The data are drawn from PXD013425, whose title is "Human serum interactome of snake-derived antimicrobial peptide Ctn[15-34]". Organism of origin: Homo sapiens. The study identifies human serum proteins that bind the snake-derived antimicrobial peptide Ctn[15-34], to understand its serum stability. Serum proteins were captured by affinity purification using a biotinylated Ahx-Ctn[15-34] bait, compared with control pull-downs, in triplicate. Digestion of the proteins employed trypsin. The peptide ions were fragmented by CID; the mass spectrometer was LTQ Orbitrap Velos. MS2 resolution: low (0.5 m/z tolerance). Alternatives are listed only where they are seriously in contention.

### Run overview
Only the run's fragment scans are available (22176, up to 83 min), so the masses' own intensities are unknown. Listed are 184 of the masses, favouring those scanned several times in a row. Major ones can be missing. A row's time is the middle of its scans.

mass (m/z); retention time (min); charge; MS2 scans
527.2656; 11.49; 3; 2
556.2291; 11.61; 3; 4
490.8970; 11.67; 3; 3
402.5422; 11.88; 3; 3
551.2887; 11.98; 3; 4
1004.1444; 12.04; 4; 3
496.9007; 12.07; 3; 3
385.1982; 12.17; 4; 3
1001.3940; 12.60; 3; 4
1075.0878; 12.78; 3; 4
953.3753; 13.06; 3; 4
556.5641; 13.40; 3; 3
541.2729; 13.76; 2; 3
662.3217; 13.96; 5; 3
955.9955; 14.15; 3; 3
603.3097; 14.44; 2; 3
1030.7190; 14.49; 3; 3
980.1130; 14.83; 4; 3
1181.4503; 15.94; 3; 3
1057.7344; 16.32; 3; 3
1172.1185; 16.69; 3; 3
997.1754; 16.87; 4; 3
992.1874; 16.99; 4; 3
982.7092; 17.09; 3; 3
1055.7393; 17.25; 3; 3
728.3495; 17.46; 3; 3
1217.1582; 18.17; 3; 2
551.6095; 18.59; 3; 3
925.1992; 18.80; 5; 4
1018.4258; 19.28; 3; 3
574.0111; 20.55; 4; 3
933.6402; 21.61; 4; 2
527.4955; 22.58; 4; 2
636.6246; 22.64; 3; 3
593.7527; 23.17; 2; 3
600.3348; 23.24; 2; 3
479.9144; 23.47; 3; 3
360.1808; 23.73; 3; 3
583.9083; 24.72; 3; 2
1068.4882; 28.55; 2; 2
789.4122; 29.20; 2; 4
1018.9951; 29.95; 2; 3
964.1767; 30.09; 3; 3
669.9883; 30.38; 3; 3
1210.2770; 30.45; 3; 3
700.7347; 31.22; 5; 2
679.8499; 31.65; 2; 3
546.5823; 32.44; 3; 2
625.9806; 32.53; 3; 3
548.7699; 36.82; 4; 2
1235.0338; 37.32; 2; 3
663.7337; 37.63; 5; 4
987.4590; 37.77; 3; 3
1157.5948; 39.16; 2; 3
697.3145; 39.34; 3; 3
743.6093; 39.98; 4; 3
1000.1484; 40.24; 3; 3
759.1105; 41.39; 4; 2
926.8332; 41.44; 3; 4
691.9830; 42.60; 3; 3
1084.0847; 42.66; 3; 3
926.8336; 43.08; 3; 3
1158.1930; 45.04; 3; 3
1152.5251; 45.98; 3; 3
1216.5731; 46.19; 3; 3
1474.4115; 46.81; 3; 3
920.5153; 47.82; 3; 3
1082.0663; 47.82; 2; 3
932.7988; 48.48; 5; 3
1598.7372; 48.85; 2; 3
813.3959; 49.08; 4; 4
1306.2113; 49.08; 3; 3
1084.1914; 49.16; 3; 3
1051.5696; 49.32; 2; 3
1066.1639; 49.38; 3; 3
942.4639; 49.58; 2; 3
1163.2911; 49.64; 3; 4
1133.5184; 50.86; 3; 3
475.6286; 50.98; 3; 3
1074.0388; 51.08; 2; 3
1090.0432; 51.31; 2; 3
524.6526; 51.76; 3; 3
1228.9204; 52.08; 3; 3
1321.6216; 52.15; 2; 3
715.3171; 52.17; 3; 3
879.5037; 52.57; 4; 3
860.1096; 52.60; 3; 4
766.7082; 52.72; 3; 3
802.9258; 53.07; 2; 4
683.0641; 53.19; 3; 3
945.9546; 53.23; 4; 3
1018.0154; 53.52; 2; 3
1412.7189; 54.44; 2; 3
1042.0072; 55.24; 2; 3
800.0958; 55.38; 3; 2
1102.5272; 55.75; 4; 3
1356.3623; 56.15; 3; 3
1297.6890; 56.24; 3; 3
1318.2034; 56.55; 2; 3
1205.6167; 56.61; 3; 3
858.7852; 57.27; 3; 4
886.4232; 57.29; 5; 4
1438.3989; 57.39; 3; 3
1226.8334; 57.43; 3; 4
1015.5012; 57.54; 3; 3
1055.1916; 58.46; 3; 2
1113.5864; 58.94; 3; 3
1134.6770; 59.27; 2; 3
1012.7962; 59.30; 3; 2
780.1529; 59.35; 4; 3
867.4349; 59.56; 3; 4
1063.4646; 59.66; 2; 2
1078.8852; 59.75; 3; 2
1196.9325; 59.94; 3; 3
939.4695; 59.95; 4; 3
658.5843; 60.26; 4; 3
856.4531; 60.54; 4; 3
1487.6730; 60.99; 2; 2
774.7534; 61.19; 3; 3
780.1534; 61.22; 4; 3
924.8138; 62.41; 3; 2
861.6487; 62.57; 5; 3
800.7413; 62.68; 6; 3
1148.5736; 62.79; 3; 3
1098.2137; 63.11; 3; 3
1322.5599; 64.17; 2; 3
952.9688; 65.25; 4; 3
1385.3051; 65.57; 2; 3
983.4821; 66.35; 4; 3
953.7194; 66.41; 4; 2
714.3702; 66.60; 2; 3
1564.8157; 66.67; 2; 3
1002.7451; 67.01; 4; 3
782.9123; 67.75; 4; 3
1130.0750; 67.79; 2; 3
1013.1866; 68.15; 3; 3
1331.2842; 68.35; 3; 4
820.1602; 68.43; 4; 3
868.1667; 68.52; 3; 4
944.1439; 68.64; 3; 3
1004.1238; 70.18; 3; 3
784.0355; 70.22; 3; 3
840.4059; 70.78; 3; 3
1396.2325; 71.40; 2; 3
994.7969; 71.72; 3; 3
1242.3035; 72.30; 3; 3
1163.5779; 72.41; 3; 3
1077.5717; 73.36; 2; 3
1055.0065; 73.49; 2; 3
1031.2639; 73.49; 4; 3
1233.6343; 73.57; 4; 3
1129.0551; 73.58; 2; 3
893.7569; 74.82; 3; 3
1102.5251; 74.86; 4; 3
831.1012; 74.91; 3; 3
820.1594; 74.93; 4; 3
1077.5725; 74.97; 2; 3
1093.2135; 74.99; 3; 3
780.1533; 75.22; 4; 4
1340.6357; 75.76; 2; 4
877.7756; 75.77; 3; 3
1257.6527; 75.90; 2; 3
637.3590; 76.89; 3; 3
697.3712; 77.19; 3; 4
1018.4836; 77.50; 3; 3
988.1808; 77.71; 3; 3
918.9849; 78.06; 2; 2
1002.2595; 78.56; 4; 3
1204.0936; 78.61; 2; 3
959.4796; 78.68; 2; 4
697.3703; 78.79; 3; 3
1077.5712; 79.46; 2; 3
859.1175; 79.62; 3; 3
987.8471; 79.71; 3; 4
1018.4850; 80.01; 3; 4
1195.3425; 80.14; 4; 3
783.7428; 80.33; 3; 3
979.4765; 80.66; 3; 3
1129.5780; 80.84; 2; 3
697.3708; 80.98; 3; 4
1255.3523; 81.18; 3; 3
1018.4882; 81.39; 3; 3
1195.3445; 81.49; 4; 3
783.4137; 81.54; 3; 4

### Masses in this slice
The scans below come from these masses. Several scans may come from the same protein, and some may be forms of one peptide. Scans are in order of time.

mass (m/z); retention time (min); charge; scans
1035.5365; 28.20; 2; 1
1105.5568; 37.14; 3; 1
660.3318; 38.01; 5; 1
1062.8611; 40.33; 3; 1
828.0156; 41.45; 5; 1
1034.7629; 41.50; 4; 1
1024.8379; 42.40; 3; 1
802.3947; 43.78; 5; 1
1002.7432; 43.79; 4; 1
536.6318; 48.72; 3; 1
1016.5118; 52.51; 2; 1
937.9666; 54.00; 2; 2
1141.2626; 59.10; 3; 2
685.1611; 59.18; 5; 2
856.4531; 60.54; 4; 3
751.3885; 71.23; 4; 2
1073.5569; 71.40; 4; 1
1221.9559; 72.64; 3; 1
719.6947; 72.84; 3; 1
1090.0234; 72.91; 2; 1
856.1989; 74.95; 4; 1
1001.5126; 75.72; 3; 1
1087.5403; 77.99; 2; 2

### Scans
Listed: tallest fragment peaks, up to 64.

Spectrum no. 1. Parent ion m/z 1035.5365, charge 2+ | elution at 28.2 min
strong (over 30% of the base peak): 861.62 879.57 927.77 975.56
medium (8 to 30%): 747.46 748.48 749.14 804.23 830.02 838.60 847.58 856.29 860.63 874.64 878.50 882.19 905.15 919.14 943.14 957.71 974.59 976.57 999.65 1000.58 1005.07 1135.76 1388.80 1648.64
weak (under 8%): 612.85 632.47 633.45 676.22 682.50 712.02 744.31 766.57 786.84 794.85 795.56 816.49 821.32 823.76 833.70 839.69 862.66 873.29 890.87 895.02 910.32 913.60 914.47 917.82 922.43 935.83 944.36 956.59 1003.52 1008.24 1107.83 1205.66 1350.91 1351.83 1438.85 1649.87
Explained peaks:
1388.80  y12
874.64  y15(2+) +VLF
943.14  y16(2+) +H
682.50  b6
838.60  b7 +R
935.83  b8 +P
1350.91  b12
804.23  b14(2+) +QQ
847.58  b15(2+) +S
927.77  b16(2+) +C[Carbamidomethyl]
917.82  b8-18
1205.66  b11-17
1107.83  a10
1135.76  b10 or y10
839.69  b7+i
Candidates: {"KGHVLFRPTVSQQQSC[Carbamidomethyl]PT": "high, 99%"}
From: Inter-alpha-trypsin inhibitor heavy chain H1 (ITIH1, P19827)

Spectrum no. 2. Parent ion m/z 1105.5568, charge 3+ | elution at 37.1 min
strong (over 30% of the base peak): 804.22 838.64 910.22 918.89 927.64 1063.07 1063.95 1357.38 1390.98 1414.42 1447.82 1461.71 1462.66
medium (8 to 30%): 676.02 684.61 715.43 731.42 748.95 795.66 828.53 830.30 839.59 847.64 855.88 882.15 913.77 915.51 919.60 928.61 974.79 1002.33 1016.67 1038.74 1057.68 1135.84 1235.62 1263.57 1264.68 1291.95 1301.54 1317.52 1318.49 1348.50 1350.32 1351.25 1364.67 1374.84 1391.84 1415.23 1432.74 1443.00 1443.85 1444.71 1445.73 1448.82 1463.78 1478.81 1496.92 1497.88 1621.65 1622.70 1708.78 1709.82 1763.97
Relative to scan 1, this peptide measures about 1244.59 Da heavier. The peaks in common include scan 1's b14(2+) and b15(2+). Moved by the same mass, divided by the ion's charge: that scan's y15(2+) to 1496.92 (y26(2+) here).
Explained peaks:
715.43  y6
828.53  y7 +L
915.51  y8 +S
1016.67  y9 +T
1263.57  y11 +C[Carbamidomethyl]S
1364.67  y12 +T
1461.71  y13 +P
1621.65  y14 +C[Carbamidomethyl]
1708.78  y15 +S
918.89  y16(2+) +Q
1317.52  y23(2+)
1390.98  y24(2+) +F
1496.92  y26(2+) +VL
1063.07  y28(3+) +GH
1135.84  b10
676.02  b12(2+) +SQ
1478.81  b13 +Q
804.22  b14(2+) +Q
847.64  b15(2+) +S
1357.38  b24(2+)
1414.42  b25(2+) +N
1443.00  b26(2+) +G
1444.71  y13-17
838.64  b7 or b15-18(2+)
927.64  b16(2+) or y24(3+)
1264.68  y11+i
1445.73  y13-17+i
1462.66  y13+i
1622.70  y14+i
1709.82  y15+i
Candidates: {"KGHVLFRPTVSQQQSC[Carbamidomethyl]PTC[Carbamidomethyl]STSLLNGHFK": "high, 99%"}
From: Inter-alpha-trypsin inhibitor heavy chain H1 (ITIH1, P19827)

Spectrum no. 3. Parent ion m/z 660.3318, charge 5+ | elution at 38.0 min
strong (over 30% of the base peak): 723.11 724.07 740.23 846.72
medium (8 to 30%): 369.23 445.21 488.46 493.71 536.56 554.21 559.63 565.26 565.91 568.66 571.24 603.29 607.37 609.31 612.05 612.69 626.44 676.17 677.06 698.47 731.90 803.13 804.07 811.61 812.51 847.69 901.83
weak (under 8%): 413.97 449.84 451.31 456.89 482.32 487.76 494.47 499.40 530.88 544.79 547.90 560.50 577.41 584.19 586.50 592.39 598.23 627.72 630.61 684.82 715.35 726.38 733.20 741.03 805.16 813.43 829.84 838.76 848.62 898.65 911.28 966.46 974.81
Explained peaks:
488.46  y4
698.47  y6 +LN[Ammonia-loss]
811.61  y7 +L
898.65  y8 +S
723.11  y13(2+)
803.13  y14(2+) +C[Carbamidomethyl]
846.72  y15(2+) +S
974.81  y17(2+) +QQ
568.66  b10(2+)
612.05  b11(2+) +S
676.17  b12(2+) +Q
740.23  b13(2+) +Q
536.56  b14(3+) +Q
Candidates: {"KGHVLFRPTVSQQQSC[Carbamidomethyl]PTC[Carbamidomethyl]STSLLN[Ammonia-loss]GHFK": "very low, 35%", "other": "medium, 65%"}
From: Inter-alpha-trypsin inhibitor heavy chain H1 (ITIH1, P19827), if the peptide is right

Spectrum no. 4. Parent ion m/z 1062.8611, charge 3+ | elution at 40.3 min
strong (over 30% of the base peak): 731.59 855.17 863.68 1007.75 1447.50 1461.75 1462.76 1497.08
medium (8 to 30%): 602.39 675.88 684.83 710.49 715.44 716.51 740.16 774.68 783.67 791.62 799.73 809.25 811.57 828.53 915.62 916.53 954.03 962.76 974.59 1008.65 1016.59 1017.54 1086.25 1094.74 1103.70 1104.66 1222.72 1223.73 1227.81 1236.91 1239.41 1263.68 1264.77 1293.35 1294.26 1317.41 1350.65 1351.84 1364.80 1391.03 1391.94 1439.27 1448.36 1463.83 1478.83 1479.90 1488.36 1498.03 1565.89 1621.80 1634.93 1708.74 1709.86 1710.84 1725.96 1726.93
Relative to scan 2, this peptide measures about 128.09 Da lighter. The peaks in common include scan 2's y11, y12, y13, y14, y15, y23(2+), y24(2+) and y26(2+). Moved by the same mass, divided by the ion's charge: that scan's b10 to 1007.75 (b9 here), b14(2+) to 740.16 (b13(2+) here), b15(2+) to 783.67 (b14(2+) here), b24(2+) to 1293.35 (b23(2+) here), y16(2+) to 855.17 (y15(2+) here).
Explained peaks:
602.39  y5
715.44  y6 +L
828.53  y7 +L
915.62  y8 +S
1016.59  y9 +T
1103.70  y10 +S
1263.68  y11 +C[Carbamidomethyl]
1364.80  y12 +T
1461.75  y13 +P
731.59  y13(2+)
1621.80  y14 +C[Carbamidomethyl]
811.57  y14(2+)
1708.74  y15 +S
855.17  y15(2+)
1239.41  y22(2+)
1317.41  y23(2+) +R
1391.03  y24(2+) +F
1497.08  y26(2+) +VL
710.49  b6
1007.75  b9 +PTV
1094.74  b10 +S
1222.72  b11 +Q
675.88  b12(2+) +Q
1478.83  b13 +Q
740.16  b13(2+)
1565.89  b14 +S
783.67  b14(2+)
1725.96  b15 +C[Carbamidomethyl]
863.68  b15(2+)
962.76  b17(2+) +PT
1086.25  b19(2+) +C[Carbamidomethyl]S
1236.91  b22(2+) +TSL
1293.35  b23(2+) +L
774.68  b14-18(2+)
1227.81  b22-18(2+)
1350.65  b12 or b24(2+)
1447.50  y25(2+) or b26(2+)
1008.65  b9+i
1017.54  y9+i
1104.66  y10+i
1223.73  b11+i
1264.77  y11+i
1462.76  y13+i
1709.86  y15+i
1726.93  b15+i
Candidates: {"GHVLFRPTVSQQQSC[Carbamidomethyl]PTC[Carbamidomethyl]STSLLNGHFK": "high, 99%"}
From: Inter-alpha-trypsin inhibitor heavy chain H1 (ITIH1, P19827)

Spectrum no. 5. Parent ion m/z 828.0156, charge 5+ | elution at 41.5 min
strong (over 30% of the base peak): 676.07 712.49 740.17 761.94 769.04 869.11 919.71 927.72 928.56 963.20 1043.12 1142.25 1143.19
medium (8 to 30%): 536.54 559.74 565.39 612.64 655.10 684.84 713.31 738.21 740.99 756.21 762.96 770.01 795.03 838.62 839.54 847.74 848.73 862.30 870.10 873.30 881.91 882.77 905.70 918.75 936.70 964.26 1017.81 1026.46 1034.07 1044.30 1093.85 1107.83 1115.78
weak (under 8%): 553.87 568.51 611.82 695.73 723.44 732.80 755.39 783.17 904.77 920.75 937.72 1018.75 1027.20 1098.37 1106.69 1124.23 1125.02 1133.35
Against scan 1, this peptide measures about 2065.98 Da heavier. Recurring here: scan 1's b7, b15(2+) and b16(2+).
Explained peaks:
655.10  y11(2+)
712.49  y12(2+) +N[Deamidated]
769.04  y13(2+) +L
869.11  y15(2+) +SL
919.71  y16(2+) +T
1043.12  y18(2+) +C[Carbamidomethyl]S
1093.85  y19(2+) +T
1142.25  y20(2+) +P
761.94  y20(3+)
838.62  b7
568.51  b10(2+) +PTV
676.07  b12(2+) +SQ
847.74  b15(2+) +QQS
927.72  b16(2+) +C[Carbamidomethyl]
1026.46  b18(2+) +PT
1106.69  b19(2+) +C[Carbamidomethyl]
723.44  y6-17
1017.81  b18-18(2+)
740.17  b13(2+) or y6
Candidates: {"KGHVLFRPTVSQQQSC[Carbamidomethyl]PTC[Carbamidomethyl]STSLLN[Deamidated]GHFKVTYDVSR": "fairly high, 90%"}
From: Inter-alpha-trypsin inhibitor heavy chain H1 (ITIH1, P19827)

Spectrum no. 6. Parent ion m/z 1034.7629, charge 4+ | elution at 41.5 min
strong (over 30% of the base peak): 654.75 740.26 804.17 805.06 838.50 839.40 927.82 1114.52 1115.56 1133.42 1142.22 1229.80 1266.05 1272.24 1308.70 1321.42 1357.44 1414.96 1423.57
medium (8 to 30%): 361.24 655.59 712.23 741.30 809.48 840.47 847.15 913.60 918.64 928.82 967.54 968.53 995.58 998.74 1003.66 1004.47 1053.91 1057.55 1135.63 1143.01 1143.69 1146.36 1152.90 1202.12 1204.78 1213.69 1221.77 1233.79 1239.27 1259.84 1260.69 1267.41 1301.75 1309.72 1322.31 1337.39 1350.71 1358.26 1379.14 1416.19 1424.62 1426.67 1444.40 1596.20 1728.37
Same neutral mass as scan 5, in a different charge state and at about the same time. Recurring here: that scan's b7, b16(2+), y11(2+) and y20(2+).
Explained peaks:
361.24  y3 +VSR
740.26  y6 +TYD
839.40  y7 +V
967.54  y8 +K
1114.52  y9 +F
1308.70  y11 +GH
654.75  y11(2+)
1423.57  y12 +N[Deamidated]
1142.22  y20(2+)
1266.05  y22(2+) +SC[Carbamidomethyl]
1239.27  y32(3+)
1272.24  y33(3+) +V
838.50  b7
1135.63  b10 +PTV
1350.71  b12 +SQ
804.17  b14(2+) +QQ
927.82  b16(2+) +SC[Carbamidomethyl]
1357.44  b24(2+)
1414.96  b25(2+) +N[Deamidated]
1321.42  b35(3+)
741.30  y6+i
840.47  y7+i
1309.72  y11+i
1424.62  y12+i
Candidates: {"KGHVLFRPTVSQQQSC[Carbamidomethyl]PTC[Carbamidomethyl]STSLLN[Deamidated]GHFKVTYDVSR": "fairly high, 85%", "other": "very low, 15%"}
From: Inter-alpha-trypsin inhibitor heavy chain H1 (ITIH1, P19827)

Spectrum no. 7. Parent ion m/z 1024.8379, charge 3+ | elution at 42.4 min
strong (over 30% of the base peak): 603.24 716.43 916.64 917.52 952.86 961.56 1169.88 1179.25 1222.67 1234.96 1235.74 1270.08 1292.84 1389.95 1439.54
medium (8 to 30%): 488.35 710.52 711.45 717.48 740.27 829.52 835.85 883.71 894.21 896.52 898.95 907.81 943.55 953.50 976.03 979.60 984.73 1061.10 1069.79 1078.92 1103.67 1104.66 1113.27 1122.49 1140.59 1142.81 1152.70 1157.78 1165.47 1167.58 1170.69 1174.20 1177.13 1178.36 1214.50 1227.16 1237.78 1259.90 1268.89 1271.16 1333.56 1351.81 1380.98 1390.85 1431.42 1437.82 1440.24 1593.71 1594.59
Compared with scan 4, this peptide measures about 114.07 Da lighter. The peaks in common include that scan's b6, b11, b13(2+) and y10. Shifted by that mass: scan 4's y5 to 488.35 (y4 here).
Explained peaks:
488.35  y4
1103.67  y10
1439.54  y26(2+)
710.52  b6
1222.67  b11
740.27  b13(2+) +QQ
883.71  b16(2+) +SCP
1227.16  b23-18(2+)
979.60  a9
1389.95  b26(2+) or y25(2+)
Candidates: {"GHVLFRPTVSQQQSCPTCSTSLLNGHFK": "medium, 65%", "other": "very low, 35%"}
From: Inter-alpha-trypsin inhibitor heavy chain H1 (ITIH1, P19827), if the peptide is right

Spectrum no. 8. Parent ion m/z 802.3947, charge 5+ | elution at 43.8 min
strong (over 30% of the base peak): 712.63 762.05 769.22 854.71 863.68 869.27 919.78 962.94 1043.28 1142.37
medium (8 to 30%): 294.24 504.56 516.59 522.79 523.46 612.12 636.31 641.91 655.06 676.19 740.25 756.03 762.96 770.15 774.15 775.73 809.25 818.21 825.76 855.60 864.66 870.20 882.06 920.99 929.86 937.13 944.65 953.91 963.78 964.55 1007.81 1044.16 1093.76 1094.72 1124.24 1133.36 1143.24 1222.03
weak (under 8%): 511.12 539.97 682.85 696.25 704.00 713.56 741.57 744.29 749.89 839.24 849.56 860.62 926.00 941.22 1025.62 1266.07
Relative to scan 6, the neutral mass is about 128.09 Da lighter. Shared peaks include scan 6's y7, y11(2+) and y20(2+). Moved by the same mass, divided by the ion's charge: that scan's b16(2+) to 863.68 (b15(2+) here).
Explained peaks:
839.24  y7
655.06  y11(2+)
712.63  y12(2+) +N[Deamidated]
769.22  y13(2+) +L
869.27  y15(2+) +SL
1043.28  y18(2+) +C[Carbamidomethyl]ST
1093.76  y19(2+) +T
1142.37  y20(2+) +P
762.05  y20(3+)
1222.03  y21(2+) +C[Carbamidomethyl]
294.24  b3 +GHV
504.56  b9(2+)
612.12  b11(2+) +SQ
676.19  b12(2+) +Q
863.68  b15(2+) +QSC[Carbamidomethyl]
740.25  y6 or b13(2+)
919.78  b25(3+) or y16(2+)
962.94  y17(2+) or b17(2+)
Candidates: {"GHVLFRPTVSQQQSC[Carbamidomethyl]PTC[Carbamidomethyl]STSLLN[Deamidated]GHFKVTYDVSR": "fairly high, 90%"}
From: Inter-alpha-trypsin inhibitor heavy chain H1 (ITIH1, P19827)

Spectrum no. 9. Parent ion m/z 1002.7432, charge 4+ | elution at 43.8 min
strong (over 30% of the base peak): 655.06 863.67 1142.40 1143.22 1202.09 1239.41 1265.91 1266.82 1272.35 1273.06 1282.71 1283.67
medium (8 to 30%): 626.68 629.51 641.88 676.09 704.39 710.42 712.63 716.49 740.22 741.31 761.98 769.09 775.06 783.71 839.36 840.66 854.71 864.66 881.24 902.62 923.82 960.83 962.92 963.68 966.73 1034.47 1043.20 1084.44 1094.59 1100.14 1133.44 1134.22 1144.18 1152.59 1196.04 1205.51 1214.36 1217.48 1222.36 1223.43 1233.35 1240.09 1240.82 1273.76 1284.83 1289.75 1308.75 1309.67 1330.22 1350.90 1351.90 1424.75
The same neutral mass as scan 8, in a different charge state and at about the same time. Shared peaks include scan 8's b12(2+), b15(2+), y7, y11(2+), y13(2+), y18(2+) and y20(2+).
Explained peaks:
839.36  y7
1308.75  y11
655.06  y11(2+)
769.09  y13(2+) +LN[Deamidated]
1043.20  y18(2+)
1142.40  y20(2+) +PT
1265.91  y22(2+) +SC[Carbamidomethyl]
1239.41  y32(3+)
1272.35  y33(3+) +V
710.42  b6
1094.59  b10
676.09  b12(2+) +QQ
863.67  b15(2+) +QSC[Carbamidomethyl]
740.22  y6 or b13(2+)
962.92  y17(2+) or b17(2+)
1350.90  b24(2+) or b12
1309.67  y11+i
Candidates: {"GHVLFRPTVSQQQSC[Carbamidomethyl]PTC[Carbamidomethyl]STSLLN[Deamidated]GHFKVTYDVSR": "fairly high, 85%", "other": "very low, 15%"}
From: Inter-alpha-trypsin inhibitor heavy chain H1 (ITIH1, P19827)

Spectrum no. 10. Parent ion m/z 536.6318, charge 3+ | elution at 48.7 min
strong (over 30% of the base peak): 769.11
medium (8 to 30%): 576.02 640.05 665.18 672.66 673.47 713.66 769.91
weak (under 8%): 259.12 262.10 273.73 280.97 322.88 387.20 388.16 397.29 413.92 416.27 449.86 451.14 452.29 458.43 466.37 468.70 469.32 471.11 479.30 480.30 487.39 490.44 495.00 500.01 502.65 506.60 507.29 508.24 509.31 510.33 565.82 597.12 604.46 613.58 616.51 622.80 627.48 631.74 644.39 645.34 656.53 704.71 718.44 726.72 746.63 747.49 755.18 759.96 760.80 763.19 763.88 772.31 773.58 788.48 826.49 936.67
Explained peaks:
416.27  y3 +LKR
773.58  y6 +EEV
936.67  y7 +Y
576.02  y9(2+) +LT
640.05  y10(2+) +Q
713.66  y11(2+) +F
755.18  y12(2+) +T[Dehydrated]
458.43  b4
672.66  b6 +LT
627.48  y5-17
673.47  b6+i
Candidates: {"VT[Dehydrated]FQLTYEEVLKR": "medium, 80%", "other": "very low, 20%"}
From: Inter-alpha-trypsin inhibitor heavy chain H1 (ITIH1, P19827), if the peptide is right

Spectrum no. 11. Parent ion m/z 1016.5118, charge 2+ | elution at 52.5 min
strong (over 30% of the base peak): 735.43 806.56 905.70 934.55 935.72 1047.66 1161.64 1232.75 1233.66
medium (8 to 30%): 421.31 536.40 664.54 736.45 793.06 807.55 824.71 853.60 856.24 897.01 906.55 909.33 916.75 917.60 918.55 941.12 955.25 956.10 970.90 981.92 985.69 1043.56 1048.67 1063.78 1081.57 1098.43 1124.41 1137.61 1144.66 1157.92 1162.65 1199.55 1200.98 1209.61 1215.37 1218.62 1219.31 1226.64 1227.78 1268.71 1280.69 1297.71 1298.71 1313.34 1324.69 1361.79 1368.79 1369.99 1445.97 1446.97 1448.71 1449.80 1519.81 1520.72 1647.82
Explained peaks:
421.31  y3 +FVR
536.40  y4 +D
664.54  y5 +Q
735.43  y6 +A
806.56  y7 +A
934.55  y8 +Q
1047.66  y9 +L
1161.64  y10 +N
1232.75  y11 +A
1361.79  y12 +E
1448.71  y13 +S
1519.81  y14 +A
1647.82  y15 +Q
824.71  y15(2+)
1226.64  b12
1297.71  b13 +A
1368.79  b14 +A
1144.66  y10-17
1081.57  b11-17
1209.61  b12-17
1280.69  b13-17
736.45  y6+i
807.55  y7+i
935.72  y8+i
1048.67  y9+i
1162.65  y10+i
1227.78  b12+i
1233.66  y11+i
1298.71  b13+i
1449.80  y13+i
1520.72  y14+i
Candidates: {"GS[Formyl]LVQASEANLQAAQDFVR": "fairly high, 85%", "other": "very low, 15%"}
From: Inter-alpha-trypsin inhibitor heavy chain H1 (ITIH1, P19827)

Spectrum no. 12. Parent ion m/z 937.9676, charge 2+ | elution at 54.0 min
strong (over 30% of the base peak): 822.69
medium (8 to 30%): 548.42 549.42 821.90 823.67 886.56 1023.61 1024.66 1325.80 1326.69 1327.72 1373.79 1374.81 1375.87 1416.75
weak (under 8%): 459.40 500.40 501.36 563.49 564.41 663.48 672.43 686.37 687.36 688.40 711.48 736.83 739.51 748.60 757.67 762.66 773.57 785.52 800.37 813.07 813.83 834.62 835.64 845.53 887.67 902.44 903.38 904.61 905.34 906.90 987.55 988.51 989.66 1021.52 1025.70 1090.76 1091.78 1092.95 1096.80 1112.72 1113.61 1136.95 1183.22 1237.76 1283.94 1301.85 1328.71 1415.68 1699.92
Explained peaks:
459.40  y4
672.43  y6 +VN
773.57  y7 +T
886.56  y8 +L
1023.61  y9 +H
1237.76  y11 +TI
1416.75  b12
711.48  a6
821.90  y14(2+) or b14(2+)
Candidates: {"TMEQ[Deamidated]FTIHLTVNPQSK": "fairly high, 85%", "other": "very low, 15%"}
From: Inter-alpha-trypsin inhibitor heavy chain H1 (ITIH1, P19827)

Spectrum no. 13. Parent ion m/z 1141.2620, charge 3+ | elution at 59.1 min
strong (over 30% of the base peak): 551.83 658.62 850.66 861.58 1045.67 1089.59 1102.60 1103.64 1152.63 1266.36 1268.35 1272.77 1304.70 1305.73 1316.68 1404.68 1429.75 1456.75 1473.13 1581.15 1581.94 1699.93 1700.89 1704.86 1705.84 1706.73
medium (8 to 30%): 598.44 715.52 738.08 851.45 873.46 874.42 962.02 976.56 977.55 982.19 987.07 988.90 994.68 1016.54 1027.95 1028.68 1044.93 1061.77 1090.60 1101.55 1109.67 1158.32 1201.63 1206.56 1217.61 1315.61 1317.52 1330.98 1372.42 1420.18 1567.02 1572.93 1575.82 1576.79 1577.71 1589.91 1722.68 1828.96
Explained peaks:
861.58  y8
976.56  y9 +D
1089.59  y10 +L
1217.61  y11 +K
1304.70  y12 +S
738.08  y14(2+) +GI
1699.93  y16 +PQ
850.66  y16(2+)
1828.96  y17 +E
988.90  y18(2+) +F
1044.93  y19(2+) +I
1102.60  y20(2+) +D
1266.36  y23(2+) +IDV
1330.98  y24(2+) +E
1404.68  y25(2+) +F
1473.13  y26(2+) +H
982.19  y26(3+)
1027.95  y27(3+) +H
1722.68  b14
1316.68  b23(2+)
1589.91  b28(2+)
598.44  b5-17
873.46  b7-18
874.42  b7-17
1101.55  b9-18
1201.63  b10-17
1315.61  b11-18
1429.75  b12-17
1575.82  b13-18
1576.79  b13-17
1704.86  b14-18
1158.32  b20-18(2+)
977.55  y9+i
1090.60  y10+i
1305.73  y12+i
1577.71  b13-17+i
1700.89  y16+i
1705.84  b14-18+i
Candidates: {"QLVHHFEIDVDIFEPQGISKLDAQASFLPK": "high, 99%"}
From: Inter-alpha-trypsin inhibitor heavy chain H1 (ITIH1, P19827)

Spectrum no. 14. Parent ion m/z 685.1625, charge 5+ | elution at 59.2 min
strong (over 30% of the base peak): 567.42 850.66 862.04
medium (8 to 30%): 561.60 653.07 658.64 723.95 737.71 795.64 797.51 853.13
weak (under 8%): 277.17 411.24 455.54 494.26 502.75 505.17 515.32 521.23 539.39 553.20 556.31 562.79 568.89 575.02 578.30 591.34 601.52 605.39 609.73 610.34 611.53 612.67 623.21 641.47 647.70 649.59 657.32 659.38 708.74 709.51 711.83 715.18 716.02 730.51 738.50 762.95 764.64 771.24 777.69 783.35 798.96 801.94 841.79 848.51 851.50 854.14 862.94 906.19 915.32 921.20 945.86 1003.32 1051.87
Explained peaks:
591.34  y5
653.07  y12(2+)
801.94  y15(2+) +QGI
850.66  y16(2+) +P
567.42  y16(3+)
723.95  b12(2+)
797.51  b13(2+) +F
862.04  b14(2+) +E
853.13  b14-18(2+)
Candidates: {"QLVHHFEIDVDIFEPQGISKLDAQASFLPK": "fairly high, 90%"}
From: Inter-alpha-trypsin inhibitor heavy chain H1 (ITIH1, P19827)

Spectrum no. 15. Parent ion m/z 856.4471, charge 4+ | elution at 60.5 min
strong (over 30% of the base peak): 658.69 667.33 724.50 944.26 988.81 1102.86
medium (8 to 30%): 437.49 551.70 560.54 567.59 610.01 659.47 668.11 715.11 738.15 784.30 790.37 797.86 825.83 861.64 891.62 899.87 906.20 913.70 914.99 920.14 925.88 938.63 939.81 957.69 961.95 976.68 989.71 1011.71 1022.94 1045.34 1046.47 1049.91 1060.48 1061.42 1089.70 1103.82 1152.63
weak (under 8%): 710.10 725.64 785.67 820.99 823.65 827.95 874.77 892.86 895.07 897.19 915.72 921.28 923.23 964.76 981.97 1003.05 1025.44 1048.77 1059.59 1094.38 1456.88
Explained peaks:
790.37  y7
861.64  y8 +A
976.68  y9 +D
1089.70  y10 +L
738.15  y14(2+)
567.59  y16(3+) +PQ
914.99  y17(2+) +E
988.81  y18(2+) +F
1045.34  y19(2+) +I
1102.86  y20(2+) +D
724.50  b12(2+)
797.86  b13(2+) +F
1456.88  y14-18
906.20  y17-18(2+)
Candidates: {"Q[Deamidated]LVHHFEIDVDIFEPQGISKLDAQASFLPK": "low, 45%", "QLVHHFEIDVDIFEPQGISKLDAQASFLPK at M+1": "very low, 25%", "QLVHHFEIDVDIFEPQ[Deamidated]GISKLDAQASFLPK": "very low, 10%", "other": "very low, 20%"}
From: Inter-alpha-trypsin inhibitor heavy chain H1 (ITIH1, P19827), if the peptide is right

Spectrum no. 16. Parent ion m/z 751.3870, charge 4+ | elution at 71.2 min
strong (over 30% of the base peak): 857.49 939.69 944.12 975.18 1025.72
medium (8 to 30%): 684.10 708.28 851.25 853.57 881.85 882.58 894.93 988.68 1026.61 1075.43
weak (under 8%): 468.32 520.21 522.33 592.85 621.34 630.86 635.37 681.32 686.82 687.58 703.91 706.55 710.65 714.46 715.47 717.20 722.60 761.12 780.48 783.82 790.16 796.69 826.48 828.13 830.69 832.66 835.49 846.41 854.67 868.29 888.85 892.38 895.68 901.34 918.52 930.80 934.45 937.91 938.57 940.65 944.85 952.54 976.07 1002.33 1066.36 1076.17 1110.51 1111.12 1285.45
Explained peaks:
796.69  y14(2+)
882.58  y16(2+) +GN[Deamidated]
939.69  y17(2+) +D
1025.72  y19(2+) +TA
1075.43  y20(2+) +V
1111.12  y21(2+) +A
857.49  y24(3+) +SDF
944.12  y26(3+) +FI
520.21  b5
635.37  b6 +D
853.57  b8 +FA
952.54  b9 +V
714.46  y6-18
835.49  b8-18
975.18  y18(2+) or y8
854.67  b8+i
Candidates: {"TAFISDFAVTADGN[Deamidated]AFIGDIKDKVTAWK": "medium, 75%", "TAFISDFAVTADGNAFIGDIKDKVTAWK at M+1": "very low, 15%"}
Deamidation and a 13C precursor both add about 1 Da.
From: Inter-alpha-trypsin inhibitor heavy chain H1 (ITIH1, P19827)

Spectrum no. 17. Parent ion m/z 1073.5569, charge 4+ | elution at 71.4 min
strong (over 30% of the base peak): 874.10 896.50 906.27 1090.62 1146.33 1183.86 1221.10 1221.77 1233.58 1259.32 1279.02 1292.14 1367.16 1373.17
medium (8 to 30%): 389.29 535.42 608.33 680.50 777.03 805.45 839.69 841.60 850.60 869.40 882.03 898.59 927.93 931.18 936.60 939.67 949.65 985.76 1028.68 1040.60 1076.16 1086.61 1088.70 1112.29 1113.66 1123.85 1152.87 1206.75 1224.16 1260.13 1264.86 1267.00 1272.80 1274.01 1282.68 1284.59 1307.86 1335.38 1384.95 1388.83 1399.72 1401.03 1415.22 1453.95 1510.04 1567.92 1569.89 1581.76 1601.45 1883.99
Explained peaks: none
Candidates: no reliable match

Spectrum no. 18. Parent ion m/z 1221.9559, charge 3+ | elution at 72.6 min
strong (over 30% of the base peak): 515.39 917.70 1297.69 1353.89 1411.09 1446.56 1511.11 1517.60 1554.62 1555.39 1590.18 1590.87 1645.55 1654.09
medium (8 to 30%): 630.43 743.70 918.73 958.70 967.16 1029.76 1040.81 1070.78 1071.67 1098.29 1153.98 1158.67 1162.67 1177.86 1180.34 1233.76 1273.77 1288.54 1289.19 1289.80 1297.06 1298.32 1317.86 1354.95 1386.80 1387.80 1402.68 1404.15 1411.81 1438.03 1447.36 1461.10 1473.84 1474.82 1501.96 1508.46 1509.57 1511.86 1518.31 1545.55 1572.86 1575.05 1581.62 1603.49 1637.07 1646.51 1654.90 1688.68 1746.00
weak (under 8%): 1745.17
Explained peaks:
515.39  y5
630.43  y6 +N[Deamidated]
1029.76  y10
1158.67  y11 +E
1273.77  y12 +D
1386.80  y13 +L
1473.84  y14 +S
917.70  y17(2+) +RGF
967.16  y18(2+) +V
1040.81  y19(2+) +F
1098.29  y20(2+) +D
1162.67  y21(2+) +Q[Deamidated]
1233.76  y23(2+) +AA
1297.69  y24(2+) +Q
1411.09  y26(2+) +NL
1446.56  y27(2+) +A
1511.11  y28(2+) +E
1554.62  y29(2+) +S
1590.18  y30(2+) +A
1654.09  y31(2+) +Q
1353.89  b26(2+)
1404.15  b27(2+) +T
1517.60  b29(2+) +NL
1745.17  b34(2+)
1645.55  y31-18(2+)
958.70  y9 or y18-17(2+)
1387.80  y13+i
1474.82  y14+i
Candidates: {"GSLVQASEANLQAAQ[Deamidated]DFVRGFSLDEATNLN[Deamidated]GGLLR": "medium, 80%", "other": "very low, 20%"}
From: Inter-alpha-trypsin inhibitor heavy chain H1 (ITIH1, P19827), if the peptide is right

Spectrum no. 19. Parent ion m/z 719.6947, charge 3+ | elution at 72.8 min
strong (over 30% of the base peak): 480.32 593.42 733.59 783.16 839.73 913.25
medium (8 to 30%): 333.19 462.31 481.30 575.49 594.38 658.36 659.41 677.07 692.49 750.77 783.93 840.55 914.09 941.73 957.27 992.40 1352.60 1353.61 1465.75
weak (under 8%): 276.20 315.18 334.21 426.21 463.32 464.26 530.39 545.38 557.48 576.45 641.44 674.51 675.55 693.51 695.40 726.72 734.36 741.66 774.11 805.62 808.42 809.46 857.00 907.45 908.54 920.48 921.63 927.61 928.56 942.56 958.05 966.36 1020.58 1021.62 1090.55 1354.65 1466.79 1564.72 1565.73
Explained peaks:
276.20  y2 +TR
333.19  y3 +G
480.32  y4 +F
593.42  y5 +L
692.49  y6 +V
805.62  y7 +L
920.48  y8 +D
750.77  y13(2+)
530.39  b5
658.36  b6 +Q
927.61  b9 +PGD
1090.55  b10 +Y
1352.60  b12 +FD
677.07  b12(2+)
1465.75  b13 +L
733.59  b13(2+)
1564.72  b14 +V
783.16  b14(2+)
839.73  b15(2+) +L
913.25  b16(2+) +F
941.73  b17(2+) +G
992.40  b18(2+) +T
315.18  y3-18
462.31  y4-18
674.51  y6-18
957.27  y17-18(2+)
641.44  b6-17
774.11  b14-18(2+)
481.30  y4+i
594.38  y5+i
659.41  b6+i
693.51  y6+i
921.63  y8+i
928.56  b9+i
1353.61  b12+i
1466.79  b13+i
1565.73  b14+i
Candidates: {"ILGDMQPGDYFDLVLFGTR": "high, 99%"}
From: Inter-alpha-trypsin inhibitor heavy chain H1 (ITIH1, P19827)

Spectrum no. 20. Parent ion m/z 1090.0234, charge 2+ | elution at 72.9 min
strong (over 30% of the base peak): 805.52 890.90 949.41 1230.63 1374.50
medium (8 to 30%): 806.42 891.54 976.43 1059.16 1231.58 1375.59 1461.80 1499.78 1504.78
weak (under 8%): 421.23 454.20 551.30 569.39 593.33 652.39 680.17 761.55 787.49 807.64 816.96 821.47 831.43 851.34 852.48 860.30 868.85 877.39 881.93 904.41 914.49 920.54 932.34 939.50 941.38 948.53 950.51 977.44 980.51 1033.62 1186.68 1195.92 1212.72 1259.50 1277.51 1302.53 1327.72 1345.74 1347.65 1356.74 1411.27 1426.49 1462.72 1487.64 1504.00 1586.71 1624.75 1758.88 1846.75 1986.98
Against scan 19, the neutral mass is about 21.97 Da heavier. The peaks in common include that scan's y5, y7 and y8. Shifted by that mass: that scan's b6 to 680.17, b9 to 949.41, b12 to 1374.50, b13 to 1487.64, b14 to 1586.71.
Explained peaks:
593.33  y5
805.52  y7 +LV
920.54  y8 +D
1230.63  y10 +YF
1345.74  y11 +D
1499.78  y13 +PG
1758.88  y15 +MQ
948.53  y16(2+) +D[Cation:Na]
1033.62  y18(2+) +LG
421.23  b4
680.17  b6 +MQ
949.41  b9 +PGD
1259.50  b11 +YF
1374.50  b12 +D
1487.64  b13 +L
1586.71  b14 +V
1846.75  b16 +LF
787.49  y7-18
1212.72  y10-18
1327.72  y11-18
932.34  b9-17
1986.98  b18-18
652.39  a6
950.51  b9+i
1231.58  y10+i
1375.59  b12+i
Candidates: {"ILGDMQPGDYFDLVLFGTR + a sodium ion in place of a proton (+21.982 Da) (site open)": "fairly high, 90%"}
From: Inter-alpha-trypsin inhibitor heavy chain H1 (ITIH1, P19827)

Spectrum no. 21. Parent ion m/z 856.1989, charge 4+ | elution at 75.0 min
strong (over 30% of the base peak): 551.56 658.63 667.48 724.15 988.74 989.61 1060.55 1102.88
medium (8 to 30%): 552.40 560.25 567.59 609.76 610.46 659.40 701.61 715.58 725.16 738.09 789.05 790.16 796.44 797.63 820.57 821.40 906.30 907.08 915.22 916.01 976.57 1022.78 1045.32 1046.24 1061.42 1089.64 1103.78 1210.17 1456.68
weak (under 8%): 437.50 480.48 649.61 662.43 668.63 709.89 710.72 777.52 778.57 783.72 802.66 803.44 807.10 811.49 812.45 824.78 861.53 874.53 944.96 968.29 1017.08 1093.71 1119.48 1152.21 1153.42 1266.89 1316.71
Same neutral mass as scan 13, at another charge, but 16 min later. The peaks in common include scan 13's y8, y9, y10, y14(2+), y18(2+) and y19(2+).
Explained peaks:
662.43  y6
861.53  y8 +AQ
976.57  y9 +D
1089.64  y10 +L
738.09  y14(2+)
567.59  y16(3+) +PQ
915.22  y17(2+) +E
988.74  y18(2+) +F
1045.32  y19(2+) +I
1152.21  y21(2+) +VD
1119.48  b9
560.25  b9(2+)
667.48  b11(2+) +VD
724.15  b12(2+) +I
797.63  b13(2+) +F
1022.78  b27(3+)
1060.55  b28(3+) +L
1456.68  y14-18
1093.71  y20-18(2+)
874.53  b7-17
609.76  b10(2+) or y11(2+)
1102.88  y20(2+) or b19(2+)
Candidates: {"QLVHHFEIDVDIFEPQGISKLDAQASFLPK": "high, 99%"}
From: Inter-alpha-trypsin inhibitor heavy chain H1 (ITIH1, P19827)

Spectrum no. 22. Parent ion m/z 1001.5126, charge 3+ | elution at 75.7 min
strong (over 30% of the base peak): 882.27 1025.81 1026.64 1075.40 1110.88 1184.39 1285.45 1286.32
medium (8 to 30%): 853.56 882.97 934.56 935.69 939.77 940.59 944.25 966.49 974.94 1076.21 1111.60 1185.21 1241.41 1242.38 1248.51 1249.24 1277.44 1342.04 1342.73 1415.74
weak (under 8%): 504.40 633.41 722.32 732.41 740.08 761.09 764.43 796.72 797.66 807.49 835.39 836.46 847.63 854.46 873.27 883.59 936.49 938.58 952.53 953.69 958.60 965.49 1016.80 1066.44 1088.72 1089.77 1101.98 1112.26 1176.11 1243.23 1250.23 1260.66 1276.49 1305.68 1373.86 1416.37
Explained peaks:
732.41  y6
847.63  y7 +D
1088.72  y9 +IK
1260.66  y11 +GD
1373.86  y12 +I
761.09  y13(2+) +F
796.72  y14(2+) +A
882.27  y16(2+) +GN[Deamidated]
939.77  y17(2+) +D
1025.81  y19(2+) +TA
1075.40  y20(2+) +V
1110.88  y21(2+) +A
1184.39  y22(2+) +F
1242.38  y23(2+) +D
1285.45  y24(2+) +S
1342.04  y25(2+) +I
1415.74  y26(2+) +F
944.25  y26(3+)
853.56  b8
952.53  b9 +V
966.49  y18-18(2+)
764.43  b7-18
835.39  b8-18
934.56  b9-18
836.46  b8-18+i
854.46  b8+i
1089.77  y9+i
Candidates: {"TAFISDFAVTADGN[Deamidated]AFIGDIKDKVTAWK": "medium, 75%", "TAFISDFAVTADGNAFIGDIKDKVTAWK at M+1": "very low, 5%", "other": "very low, 20%"}
Deamidation and a 13C precursor both add about 1 Da.
From: Inter-alpha-trypsin inhibitor heavy chain H1 (ITIH1, P19827)

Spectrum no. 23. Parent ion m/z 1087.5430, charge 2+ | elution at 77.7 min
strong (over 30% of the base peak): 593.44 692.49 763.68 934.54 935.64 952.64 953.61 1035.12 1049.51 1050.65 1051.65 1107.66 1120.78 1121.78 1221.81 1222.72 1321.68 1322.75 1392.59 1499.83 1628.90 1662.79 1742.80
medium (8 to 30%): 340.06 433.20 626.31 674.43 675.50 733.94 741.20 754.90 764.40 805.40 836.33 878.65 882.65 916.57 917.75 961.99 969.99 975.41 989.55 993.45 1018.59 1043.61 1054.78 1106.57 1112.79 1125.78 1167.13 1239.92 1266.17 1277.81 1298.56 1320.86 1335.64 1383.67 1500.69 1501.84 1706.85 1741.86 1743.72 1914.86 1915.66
Explained peaks:
692.49  y6
763.68  y7 +A
878.65  y8 +N[Deamidated]
935.64  y9 +G
1050.65  y10 +D
1222.72  y12 +TA
1321.68  y13 +V
1392.59  y14 +A
1741.86  y17 +SDF
433.20  b4
952.64  b9
1239.92  b12 +TAD
1742.80  b17
1914.86  b19 +GD
674.43  y6-18
764.40  b7-18
934.54  b9-18
1106.57  b11-18
1322.75  y13+i
1743.72  b17+i
1915.66  b19+i
Candidates: {"TAFISDFAVTADGN[Deamidated]AFIGDIK": "medium, 80%", "TAFISDFAVTADGNAFIGDIK at M+1": "very low, 10%"}
Deamidation and a 13C precursor both add about 1 Da.
From: Inter-alpha-trypsin inhibitor heavy chain H1 (ITIH1, P19827)

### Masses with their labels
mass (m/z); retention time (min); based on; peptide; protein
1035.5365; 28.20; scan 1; KGHVLFRPTVSQQQSC[Carbamidomethyl]PT; ITIH1
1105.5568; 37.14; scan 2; KGHVLFRPTVSQQQSC[Carbamidomethyl]PTC[Carbamidomethyl]STSLLNGHFK; ITIH1
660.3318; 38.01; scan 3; KGHVLFRPTVSQQQSC[Carbamidomethyl]PTC[Carbamidomethyl]STSLLN[Ammonia-loss]GHFK (only a guess); ITIH1, if the peptide is right
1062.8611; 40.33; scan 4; GHVLFRPTVSQQQSC[Carbamidomethyl]PTC[Carbamidomethyl]STSLLNGHFK; ITIH1
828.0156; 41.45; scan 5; KGHVLFRPTVSQQQSC[Carbamidomethyl]PTC[Carbamidomethyl]STSLLN[Deamidated]GHFKVTYDVSR; ITIH1
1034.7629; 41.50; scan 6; KGHVLFRPTVSQQQSC[Carbamidomethyl]PTC[Carbamidomethyl]STSLLN[Deamidated]GHFKVTYDVSR; ITIH1
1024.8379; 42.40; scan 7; GHVLFRPTVSQQQSCPTCSTSLLNGHFK (uncertain); ITIH1, if the peptide is right
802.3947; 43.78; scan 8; GHVLFRPTVSQQQSC[Carbamidomethyl]PTC[Carbamidomethyl]STSLLN[Deamidated]GHFKVTYDVSR; ITIH1
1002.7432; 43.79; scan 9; GHVLFRPTVSQQQSC[Carbamidomethyl]PTC[Carbamidomethyl]STSLLN[Deamidated]GHFKVTYDVSR; ITIH1
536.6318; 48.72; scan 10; VT[Dehydrated]FQLTYEEVLKR (uncertain); ITIH1, if the peptide is right
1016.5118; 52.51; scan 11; GS[Formyl]LVQASEANLQAAQDFVR; ITIH1
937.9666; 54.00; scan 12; TMEQ[Deamidated]FTIHLTVNPQSK; ITIH1
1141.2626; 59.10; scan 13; QLVHHFEIDVDIFEPQGISKLDAQASFLPK; ITIH1
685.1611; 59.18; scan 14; QLVHHFEIDVDIFEPQGISKLDAQASFLPK; ITIH1
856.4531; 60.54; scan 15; Q[Deamidated]LVHHFEIDVDIFEPQGISKLDAQASFLPK (only a guess); ITIH1, if the peptide is right
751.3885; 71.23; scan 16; TAFISDFAVTADGN[Deamidated]AFIGDIKDKVTAWK (uncertain); ITIH1
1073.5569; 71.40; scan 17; unlabelled; -
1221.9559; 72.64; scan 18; GSLVQASEANLQAAQ[Deamidated]DFVRGFSLDEATNLN[Deamidated]GGLLR (uncertain); ITIH1, if the peptide is right
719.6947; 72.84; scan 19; ILGDMQPGDYFDLVLFGTR; ITIH1
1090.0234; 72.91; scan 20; ILGDMQPGDYFDLVLFGTR with a sodium ion in place of a proton (+21.982 Da) (unlocalised); ITIH1
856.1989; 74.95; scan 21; QLVHHFEIDVDIFEPQGISKLDAQASFLPK; ITIH1
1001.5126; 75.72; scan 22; TAFISDFAVTADGN[Deamidated]AFIGDIKDKVTAWK (uncertain); ITIH1
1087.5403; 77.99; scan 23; TAFISDFAVTADGN[Deamidated]AFIGDIK (uncertain); ITIH1

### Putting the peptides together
- Scans 1, 2, 4, 5, 6, 8, 9, 11, 12, 13, 14, 16, 19, 20, 21, 22 and 23: 11 peptides of Inter-alpha-trypsin inhibitor heavy chain H1 (ITIH1, P19827). These scans cover residues 94-121, 142-157, 185-214, 229-264, 318-336 and 342-360 of its 911 residues. Scans 3, 7, 10, 15 and 18 may belong here too.